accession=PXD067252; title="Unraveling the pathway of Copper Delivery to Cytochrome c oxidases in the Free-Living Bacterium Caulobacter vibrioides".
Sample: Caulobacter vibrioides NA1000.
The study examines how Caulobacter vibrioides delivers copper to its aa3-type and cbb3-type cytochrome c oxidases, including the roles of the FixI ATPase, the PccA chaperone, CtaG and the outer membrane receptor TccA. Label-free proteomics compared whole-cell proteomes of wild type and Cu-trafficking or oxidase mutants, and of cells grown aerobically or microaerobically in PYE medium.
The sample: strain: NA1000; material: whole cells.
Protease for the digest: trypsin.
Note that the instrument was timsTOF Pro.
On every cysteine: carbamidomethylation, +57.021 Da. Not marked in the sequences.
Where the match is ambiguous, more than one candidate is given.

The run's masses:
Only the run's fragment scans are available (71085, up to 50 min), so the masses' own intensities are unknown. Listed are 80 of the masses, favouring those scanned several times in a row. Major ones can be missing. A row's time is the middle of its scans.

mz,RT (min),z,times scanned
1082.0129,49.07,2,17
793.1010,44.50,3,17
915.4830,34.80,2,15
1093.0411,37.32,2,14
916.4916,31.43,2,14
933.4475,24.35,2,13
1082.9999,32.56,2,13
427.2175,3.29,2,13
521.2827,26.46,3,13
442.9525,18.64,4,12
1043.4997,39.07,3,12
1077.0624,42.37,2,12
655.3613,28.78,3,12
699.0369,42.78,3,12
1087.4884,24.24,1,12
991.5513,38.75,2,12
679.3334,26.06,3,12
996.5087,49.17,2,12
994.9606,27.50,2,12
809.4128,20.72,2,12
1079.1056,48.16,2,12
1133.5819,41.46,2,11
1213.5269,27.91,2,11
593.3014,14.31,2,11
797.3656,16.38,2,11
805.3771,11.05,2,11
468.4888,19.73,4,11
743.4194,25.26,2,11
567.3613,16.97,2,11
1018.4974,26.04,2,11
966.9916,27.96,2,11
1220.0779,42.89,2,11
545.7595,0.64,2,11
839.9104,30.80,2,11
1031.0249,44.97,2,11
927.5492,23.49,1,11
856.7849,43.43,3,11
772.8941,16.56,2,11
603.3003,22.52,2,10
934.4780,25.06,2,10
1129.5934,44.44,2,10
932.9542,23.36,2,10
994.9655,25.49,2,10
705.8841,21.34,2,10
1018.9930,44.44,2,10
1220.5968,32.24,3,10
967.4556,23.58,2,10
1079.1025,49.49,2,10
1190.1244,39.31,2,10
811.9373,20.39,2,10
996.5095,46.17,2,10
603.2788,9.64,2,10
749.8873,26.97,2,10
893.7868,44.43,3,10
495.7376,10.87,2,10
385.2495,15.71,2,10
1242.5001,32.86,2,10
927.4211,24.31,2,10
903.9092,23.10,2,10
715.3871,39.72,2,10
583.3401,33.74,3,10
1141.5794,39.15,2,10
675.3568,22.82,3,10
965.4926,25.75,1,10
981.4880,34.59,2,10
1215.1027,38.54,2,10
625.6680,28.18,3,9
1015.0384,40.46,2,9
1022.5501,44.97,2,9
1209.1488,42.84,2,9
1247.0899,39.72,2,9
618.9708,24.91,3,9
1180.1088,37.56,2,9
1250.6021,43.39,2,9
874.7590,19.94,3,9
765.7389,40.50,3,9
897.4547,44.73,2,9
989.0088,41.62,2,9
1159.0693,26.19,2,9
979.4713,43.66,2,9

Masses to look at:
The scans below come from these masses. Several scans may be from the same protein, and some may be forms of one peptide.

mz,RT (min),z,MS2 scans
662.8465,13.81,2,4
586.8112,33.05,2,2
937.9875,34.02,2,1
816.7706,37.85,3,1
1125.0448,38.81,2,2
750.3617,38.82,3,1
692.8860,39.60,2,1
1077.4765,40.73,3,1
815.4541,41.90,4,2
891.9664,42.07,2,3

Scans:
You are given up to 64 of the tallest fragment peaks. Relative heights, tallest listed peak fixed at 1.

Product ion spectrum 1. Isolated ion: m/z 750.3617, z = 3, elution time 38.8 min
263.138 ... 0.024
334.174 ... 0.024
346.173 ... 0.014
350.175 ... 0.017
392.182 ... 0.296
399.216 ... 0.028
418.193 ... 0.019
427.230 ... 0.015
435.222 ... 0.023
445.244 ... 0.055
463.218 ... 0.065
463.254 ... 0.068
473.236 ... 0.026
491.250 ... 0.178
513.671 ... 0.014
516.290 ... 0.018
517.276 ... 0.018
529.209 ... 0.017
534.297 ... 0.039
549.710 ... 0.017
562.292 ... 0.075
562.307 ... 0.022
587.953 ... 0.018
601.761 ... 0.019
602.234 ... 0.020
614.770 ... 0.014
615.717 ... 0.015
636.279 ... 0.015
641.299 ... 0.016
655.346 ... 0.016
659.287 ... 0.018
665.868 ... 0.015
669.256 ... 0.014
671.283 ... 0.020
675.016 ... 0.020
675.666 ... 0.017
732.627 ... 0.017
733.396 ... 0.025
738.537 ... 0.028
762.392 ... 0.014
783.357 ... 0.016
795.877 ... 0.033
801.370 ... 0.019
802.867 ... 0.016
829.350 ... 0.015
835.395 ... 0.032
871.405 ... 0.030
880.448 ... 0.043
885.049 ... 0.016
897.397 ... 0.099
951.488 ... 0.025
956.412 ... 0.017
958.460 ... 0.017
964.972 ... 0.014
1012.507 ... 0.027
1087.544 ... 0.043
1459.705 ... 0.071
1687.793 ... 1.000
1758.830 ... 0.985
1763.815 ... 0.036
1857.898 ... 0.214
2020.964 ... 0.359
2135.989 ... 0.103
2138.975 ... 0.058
Peak identities:
733.396	y6
1459.705	y12
795.877	y13 2+
1687.793	y14
1758.830	y15
1857.898	y16
2020.964	y17
2135.989	y18
392.182	b3
491.250	b4
562.292	b5
835.395	y14-H2O 2+
871.405	y15-NH3 2+
473.236	b4-H2O
463.254	a4
263.138	int. YV
334.174	int. YVA
Likeliest peptide: LDYVAPMNQEHAFCLAIEK
Estimated confidence: 99%
From: NADH-quinone oxidoreductase subunit D (nuoD, Q9A6X4)

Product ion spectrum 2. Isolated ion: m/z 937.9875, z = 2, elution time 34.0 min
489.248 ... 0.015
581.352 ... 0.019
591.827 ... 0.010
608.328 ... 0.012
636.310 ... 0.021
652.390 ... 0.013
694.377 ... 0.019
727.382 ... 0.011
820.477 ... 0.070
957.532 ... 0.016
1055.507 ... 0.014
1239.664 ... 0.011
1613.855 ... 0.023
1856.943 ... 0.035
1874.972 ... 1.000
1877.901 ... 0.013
Peak identities:
581.352	y5
652.390	y6
820.477	y8
957.532	y9
591.827	y11 2+
1239.664	y12
1613.855	y15
489.248	b4
636.310	b5
1055.507	b9
1874.972	parent
Likeliest peptide: FNINFGPQHPAAHGVLR
Estimated confidence: 99%
From: NADH-quinone oxidoreductase subunit D (nuoD, Q9A6X4)

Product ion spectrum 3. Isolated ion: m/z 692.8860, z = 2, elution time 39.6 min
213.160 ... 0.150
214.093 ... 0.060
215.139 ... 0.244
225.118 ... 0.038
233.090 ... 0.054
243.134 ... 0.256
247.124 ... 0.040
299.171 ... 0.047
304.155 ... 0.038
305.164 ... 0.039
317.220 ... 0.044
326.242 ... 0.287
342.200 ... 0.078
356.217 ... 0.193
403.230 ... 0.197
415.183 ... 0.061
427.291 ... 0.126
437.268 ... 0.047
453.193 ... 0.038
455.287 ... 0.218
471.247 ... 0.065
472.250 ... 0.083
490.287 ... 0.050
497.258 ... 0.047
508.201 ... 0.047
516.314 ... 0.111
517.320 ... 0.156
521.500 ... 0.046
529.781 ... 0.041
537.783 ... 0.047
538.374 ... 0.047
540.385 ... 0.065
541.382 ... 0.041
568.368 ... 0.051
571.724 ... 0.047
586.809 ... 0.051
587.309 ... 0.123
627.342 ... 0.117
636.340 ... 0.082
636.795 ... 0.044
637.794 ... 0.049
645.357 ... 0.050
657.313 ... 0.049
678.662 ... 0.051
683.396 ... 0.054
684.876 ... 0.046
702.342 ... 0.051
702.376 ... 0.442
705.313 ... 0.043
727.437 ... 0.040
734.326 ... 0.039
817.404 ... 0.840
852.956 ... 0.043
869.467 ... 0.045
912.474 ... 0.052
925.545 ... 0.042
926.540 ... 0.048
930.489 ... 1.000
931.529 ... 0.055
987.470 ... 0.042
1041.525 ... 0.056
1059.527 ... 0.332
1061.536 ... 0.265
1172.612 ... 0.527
Peak identities:
403.230	y3
516.314	y4
645.357	y5
702.376	y6
817.404	y7
930.489	y8
1059.527	y9
1172.612	y10
586.809	y10 2+
636.340	y11 2+
213.160	b2
326.242	b3
455.287	b4
568.368	b5
683.396	b6
869.467	b8
627.342	y5-H2O
912.474	y8-H2O
1041.525	y9-H2O
427.291	a4
215.139	int. LE-CO
243.134	int. LE
342.200	int. VLE
356.217	int. LEL
415.183	int. ELDG
471.247	int. LELD
Likeliest peptide: LVLELDGEIVER
Estimated confidence: 99%
From: NADH-quinone oxidoreductase subunit D (nuoD, Q9A6X4)

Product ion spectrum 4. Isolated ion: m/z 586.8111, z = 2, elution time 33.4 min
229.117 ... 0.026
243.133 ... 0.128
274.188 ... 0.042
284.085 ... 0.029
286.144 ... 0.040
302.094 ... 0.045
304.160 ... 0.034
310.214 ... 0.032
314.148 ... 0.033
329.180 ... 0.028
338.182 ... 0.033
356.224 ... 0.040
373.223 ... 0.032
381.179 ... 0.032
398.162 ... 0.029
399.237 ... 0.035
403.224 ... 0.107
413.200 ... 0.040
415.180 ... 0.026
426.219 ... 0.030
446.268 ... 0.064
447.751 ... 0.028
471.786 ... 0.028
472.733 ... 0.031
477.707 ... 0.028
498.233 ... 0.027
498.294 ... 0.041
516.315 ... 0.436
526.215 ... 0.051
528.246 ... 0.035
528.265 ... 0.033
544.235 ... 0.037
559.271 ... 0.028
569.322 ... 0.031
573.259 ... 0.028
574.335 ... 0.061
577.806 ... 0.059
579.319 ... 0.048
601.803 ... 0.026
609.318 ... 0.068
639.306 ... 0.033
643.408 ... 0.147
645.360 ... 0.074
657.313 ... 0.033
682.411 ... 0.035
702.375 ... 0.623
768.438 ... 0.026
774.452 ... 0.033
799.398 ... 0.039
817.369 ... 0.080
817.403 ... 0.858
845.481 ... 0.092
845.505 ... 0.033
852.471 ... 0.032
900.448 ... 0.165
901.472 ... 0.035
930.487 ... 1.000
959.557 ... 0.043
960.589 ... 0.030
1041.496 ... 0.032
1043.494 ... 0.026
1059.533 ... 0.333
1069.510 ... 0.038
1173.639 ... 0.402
Relative to scan 3, this peptide measures about 212.15 Da lighter. Recurring here: scan 3's y3, y4, y5, y6, y7, y8 and y9. Shifted by that mass: that scan's b4 to 243.133 (b2 here), b5 to 356.224 (b3 here), b8 to 657.313 (b6 here).
Peak identities:
304.160	y2
403.224	y3
516.315	y4
645.360	y5
702.375	y6
817.403	y7
930.487	y8
1059.533	y9
243.133	b2
356.224	b3
528.265	b5
657.313	b6
498.294	y4-H2O
799.398	y7-H2O
639.306	b6-H2O
577.806	parent-H2O 2+
229.117	int. LD
415.180	int. ELDG
Likeliest peptide: LELDGEIVER
Estimated confidence: 99%
From: NADH-quinone oxidoreductase subunit D (nuoD, Q9A6X4)

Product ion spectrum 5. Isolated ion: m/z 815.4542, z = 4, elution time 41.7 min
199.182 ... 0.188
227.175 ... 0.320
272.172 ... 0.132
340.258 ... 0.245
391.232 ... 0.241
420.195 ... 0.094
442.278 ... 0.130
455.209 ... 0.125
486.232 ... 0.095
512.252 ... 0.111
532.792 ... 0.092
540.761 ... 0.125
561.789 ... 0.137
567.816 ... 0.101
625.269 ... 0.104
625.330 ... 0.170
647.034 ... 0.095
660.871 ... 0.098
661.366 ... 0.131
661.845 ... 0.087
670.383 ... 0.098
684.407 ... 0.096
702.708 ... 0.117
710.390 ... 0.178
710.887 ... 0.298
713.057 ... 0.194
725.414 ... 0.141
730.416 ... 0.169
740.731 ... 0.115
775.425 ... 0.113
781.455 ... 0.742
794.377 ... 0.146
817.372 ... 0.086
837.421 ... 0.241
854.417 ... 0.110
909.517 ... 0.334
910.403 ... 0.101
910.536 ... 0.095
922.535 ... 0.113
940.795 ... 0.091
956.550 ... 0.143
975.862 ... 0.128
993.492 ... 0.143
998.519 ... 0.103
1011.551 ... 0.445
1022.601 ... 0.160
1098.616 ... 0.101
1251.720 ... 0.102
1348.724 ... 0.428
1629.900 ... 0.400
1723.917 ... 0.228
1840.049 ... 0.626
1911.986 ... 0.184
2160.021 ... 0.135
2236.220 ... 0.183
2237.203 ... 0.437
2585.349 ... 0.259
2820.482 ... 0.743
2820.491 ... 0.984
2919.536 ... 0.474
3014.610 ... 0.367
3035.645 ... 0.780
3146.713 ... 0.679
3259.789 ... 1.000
Peak identities:
272.172	y2
442.278	y4
684.407	y6
781.455	y7
391.232	y7 2+
909.517	y9
1022.601	y10
1251.720	y12
730.416	y14 2+
1840.049	y18
1098.616	y22 2+
2820.482	y27
2919.536	y28
1011.551	y29 3+
227.175	b2
340.258	b3
567.816	b10 2+
625.330	b11 2+
1348.724	b12
710.390	b13 2+
1629.900	b15
2237.203	b21
3014.610	y29-H2O
199.182	a2
710.887	b13 2+ iso1
Likeliest peptide: LILVTDRHDADVAPLVAHAQTIGAPELAVPR
Estimated confidence: 99%
From: Acyl-acyl carrier protein synthetase (CCNA_01807, A0A0H3C7G6)

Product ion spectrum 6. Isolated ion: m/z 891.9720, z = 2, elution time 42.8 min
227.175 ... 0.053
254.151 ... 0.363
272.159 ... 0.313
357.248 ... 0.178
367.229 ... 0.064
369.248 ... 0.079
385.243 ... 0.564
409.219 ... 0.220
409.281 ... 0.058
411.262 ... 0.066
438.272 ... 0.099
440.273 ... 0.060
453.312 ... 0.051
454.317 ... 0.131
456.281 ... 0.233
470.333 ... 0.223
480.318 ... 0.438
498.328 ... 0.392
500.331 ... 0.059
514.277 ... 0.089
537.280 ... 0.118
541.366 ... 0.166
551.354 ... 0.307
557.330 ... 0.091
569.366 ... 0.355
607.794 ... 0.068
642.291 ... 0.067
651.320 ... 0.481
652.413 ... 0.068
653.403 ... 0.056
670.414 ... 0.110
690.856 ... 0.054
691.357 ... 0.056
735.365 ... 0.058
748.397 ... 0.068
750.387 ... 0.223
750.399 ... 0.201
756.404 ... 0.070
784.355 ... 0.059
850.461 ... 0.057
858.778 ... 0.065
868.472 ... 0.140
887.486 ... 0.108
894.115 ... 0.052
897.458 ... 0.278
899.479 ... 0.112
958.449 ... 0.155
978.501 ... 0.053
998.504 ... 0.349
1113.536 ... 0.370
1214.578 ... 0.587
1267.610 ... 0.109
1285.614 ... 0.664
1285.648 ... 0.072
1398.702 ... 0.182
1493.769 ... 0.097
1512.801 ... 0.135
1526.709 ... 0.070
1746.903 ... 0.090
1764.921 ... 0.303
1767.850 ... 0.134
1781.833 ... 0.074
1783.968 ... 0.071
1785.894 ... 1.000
Peak identities:
409.219	y3
537.280	y4
651.320	y5
750.387	y6
897.458	y7
998.504	y8
1113.536	y9
1214.578	y10
607.794	y10 2+
1285.614	y11
1398.702	y12
756.404	y13 2+
272.159	b3
385.243	b4
498.328	b5
569.366	b6
670.414	b7
1267.610	y11-H2O
690.856	y12-H2O 2+
1493.769	y13-H2O
254.151	b3-H2O
480.318	b5-H2O
551.354	b6-H2O
868.472	b9-H2O
357.248	a4
470.333	a5
227.175	int. IL
691.357	y12-H2O 2+ iso1
Likeliest peptide: ASILLATDTFVNQYAR
Estimated confidence: 99%
From: Acyl-acyl carrier protein synthetase (CCNA_01807, A0A0H3C7G6)

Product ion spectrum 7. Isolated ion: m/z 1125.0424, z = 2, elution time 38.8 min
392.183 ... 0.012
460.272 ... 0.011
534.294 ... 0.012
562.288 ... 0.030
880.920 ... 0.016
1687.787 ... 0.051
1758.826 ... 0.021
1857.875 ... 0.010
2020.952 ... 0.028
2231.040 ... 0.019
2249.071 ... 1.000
Same neutral mass as scan 1, at another charge and at about the same time. Recurring here: that scan's b3, b5, y14, y15, y16 and y17.
Peak identities:
460.272	y4
1687.787	y14
1758.826	y15
1857.875	y16
2020.952	y17
392.183	b3
562.288	b5
534.294	a5
2249.071	parent
Likeliest peptide: LDYVAPMNQEHAFCLAIEK
Estimated confidence: 90%
From: NADH-quinone oxidoreductase subunit D (nuoD, Q9A6X4)

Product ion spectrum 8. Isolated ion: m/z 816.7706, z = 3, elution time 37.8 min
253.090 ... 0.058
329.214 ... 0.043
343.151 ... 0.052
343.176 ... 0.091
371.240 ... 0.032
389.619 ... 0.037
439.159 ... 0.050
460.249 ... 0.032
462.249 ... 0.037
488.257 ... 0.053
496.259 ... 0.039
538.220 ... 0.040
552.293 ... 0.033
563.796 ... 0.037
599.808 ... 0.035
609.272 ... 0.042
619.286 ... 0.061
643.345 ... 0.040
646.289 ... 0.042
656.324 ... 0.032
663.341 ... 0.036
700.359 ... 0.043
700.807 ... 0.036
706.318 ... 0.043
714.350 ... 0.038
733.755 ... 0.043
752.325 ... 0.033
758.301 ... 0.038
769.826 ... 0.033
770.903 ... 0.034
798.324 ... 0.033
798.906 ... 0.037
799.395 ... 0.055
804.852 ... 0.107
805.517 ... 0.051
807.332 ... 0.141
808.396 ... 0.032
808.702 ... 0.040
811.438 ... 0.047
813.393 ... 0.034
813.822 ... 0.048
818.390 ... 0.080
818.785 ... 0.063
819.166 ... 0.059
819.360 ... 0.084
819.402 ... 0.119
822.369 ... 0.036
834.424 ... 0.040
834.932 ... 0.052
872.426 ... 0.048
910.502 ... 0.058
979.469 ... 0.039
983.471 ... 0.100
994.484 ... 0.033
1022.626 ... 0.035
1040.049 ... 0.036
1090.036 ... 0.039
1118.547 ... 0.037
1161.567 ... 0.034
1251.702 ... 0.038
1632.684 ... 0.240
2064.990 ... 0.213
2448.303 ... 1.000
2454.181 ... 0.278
Relative to scan 5, the neutral mass is about 810.50 Da lighter. Recurring here: that scan's y12. Moved by the same mass: that scan's b12 to 538.220 (b5 here), b15 to 819.402 (b8 here).
Peak identities:
371.240	y3
1251.702	y12
253.090	b2
439.159	b4
538.220	b5
609.272	b6
706.318	b7
819.402	b8
563.796	b11 2+
663.341	b13 2+
798.906	b16 2+
834.424	b17 2+
2448.303	parent
834.932	b17 2+ iso1
Likeliest peptide: HDADVAPLVAHAQTIGAPELAVPR
Estimated confidence: 90%
From: Acyl-acyl carrier protein synthetase (CCNA_01807, A0A0H3C7G6)

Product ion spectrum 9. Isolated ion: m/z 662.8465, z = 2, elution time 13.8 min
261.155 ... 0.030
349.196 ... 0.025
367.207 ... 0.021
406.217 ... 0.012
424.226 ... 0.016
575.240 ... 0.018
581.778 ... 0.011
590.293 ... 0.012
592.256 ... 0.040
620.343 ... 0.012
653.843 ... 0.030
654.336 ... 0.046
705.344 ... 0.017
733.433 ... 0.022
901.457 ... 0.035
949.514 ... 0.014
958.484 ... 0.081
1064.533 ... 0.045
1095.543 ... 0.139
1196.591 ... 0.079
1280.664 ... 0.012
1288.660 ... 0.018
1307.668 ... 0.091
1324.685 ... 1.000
Peak identities:
261.155	y2
592.256	y5
705.344	y6
901.457	y8
958.484	y9
1095.543	y10
1196.591	y11
367.207	b3
424.226	b4
620.343	b6
733.433	b7
949.514	b9
1064.533	b10
575.240	y5-NH3
590.293	y11-NH3 2+
349.196	b3-H2O
406.217	b4-H2O
653.843	parent-H2O 2+
654.336	parent-NH3 2+
1324.685	parent
Likeliest peptide: KTHGPVLSEDNK
Estimated confidence: 99%
From: NADH-quinone oxidoreductase subunit D (nuoD, Q9A6X4)

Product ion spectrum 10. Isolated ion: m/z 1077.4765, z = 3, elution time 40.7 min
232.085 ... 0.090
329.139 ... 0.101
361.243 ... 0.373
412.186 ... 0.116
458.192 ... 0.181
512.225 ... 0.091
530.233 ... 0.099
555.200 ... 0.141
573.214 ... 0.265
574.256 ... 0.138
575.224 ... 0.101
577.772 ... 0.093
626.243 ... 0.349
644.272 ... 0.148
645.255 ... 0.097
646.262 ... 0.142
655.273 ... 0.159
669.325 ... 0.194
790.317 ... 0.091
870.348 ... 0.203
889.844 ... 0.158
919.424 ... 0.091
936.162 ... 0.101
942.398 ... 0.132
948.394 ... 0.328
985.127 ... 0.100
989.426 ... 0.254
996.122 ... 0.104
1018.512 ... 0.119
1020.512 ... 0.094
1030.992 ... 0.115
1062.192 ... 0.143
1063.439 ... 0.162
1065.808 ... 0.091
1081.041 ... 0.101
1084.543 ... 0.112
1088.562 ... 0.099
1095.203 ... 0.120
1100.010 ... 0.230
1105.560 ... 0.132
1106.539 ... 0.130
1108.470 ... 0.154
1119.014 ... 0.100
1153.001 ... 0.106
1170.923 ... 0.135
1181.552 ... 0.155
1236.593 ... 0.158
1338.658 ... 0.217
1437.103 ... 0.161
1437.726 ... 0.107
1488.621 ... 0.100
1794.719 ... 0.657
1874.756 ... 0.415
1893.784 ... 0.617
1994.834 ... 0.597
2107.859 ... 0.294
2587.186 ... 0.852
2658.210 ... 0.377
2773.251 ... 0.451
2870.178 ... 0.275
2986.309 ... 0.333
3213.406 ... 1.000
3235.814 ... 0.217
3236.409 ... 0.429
Peak identities:
361.243	y3
1018.512	y8
1105.560	y9
1236.593	y10
669.325	y11 2+
1030.992	y18 2+
2587.186	y23
2658.210	y24
2773.251	y25
2986.309	y28
996.122	y28 3+
458.192	b5
573.214	b6
870.348	b9
1794.719	b18
1893.784	b19
1994.834	b20
1063.439	b21 2+
2870.178	b27
555.200	b6-H2O
626.243	b7-H2O
645.255	b13-H2O 2+
2107.859	b21-H2O
Likeliest peptide: EDGGVDAPEGGWHDTGDVVTMSDDQWITIK
Estimated confidence: 90%
From: Acyl-acyl carrier protein synthetase (CCNA_01807, A0A0H3C7G6)

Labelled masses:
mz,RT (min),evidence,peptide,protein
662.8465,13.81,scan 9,KTHGPVLSEDNK,nuoD
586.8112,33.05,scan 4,LELDGEIVER,nuoD
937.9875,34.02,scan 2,FNINFGPQHPAAHGVLR,nuoD
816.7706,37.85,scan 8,HDADVAPLVAHAQTIGAPELAVPR,Acyl-acyl carrier protein synthetase (A0A0H3C7G6)
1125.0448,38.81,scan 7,LDYVAPMNQEHAFCLAIEK,nuoD
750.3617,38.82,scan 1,LDYVAPMNQEHAFCLAIEK,nuoD
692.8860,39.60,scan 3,LVLELDGEIVER,nuoD
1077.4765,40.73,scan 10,EDGGVDAPEGGWHDTGDVVTMSDDQWITIK,Acyl-acyl carrier protein synthetase (A0A0H3C7G6)
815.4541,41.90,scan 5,LILVTDRHDADVAPLVAHAQTIGAPELAVPR,Acyl-acyl carrier protein synthetase (A0A0H3C7G6)
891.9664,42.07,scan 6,ASILLATDTFVNQYAR,Acyl-acyl carrier protein synthetase (A0A0H3C7G6)

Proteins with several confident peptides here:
- Scans 1, 2, 3, 4, 7 and 9: 5 peptides of NADH-quinone oxidoreductase subunit D (nuoD, Q9A6X4). These scans cover residues 13-41, 72-90 and 286-297 of its 398 residues.
- Scans 5, 6, 8 and 10: 4 peptides of Acyl-acyl carrier protein synthetase (CCNA_01807, A0A0H3C7G6). These scans cover residues 265-280, 380-409 and 455-485 of its 517 residues.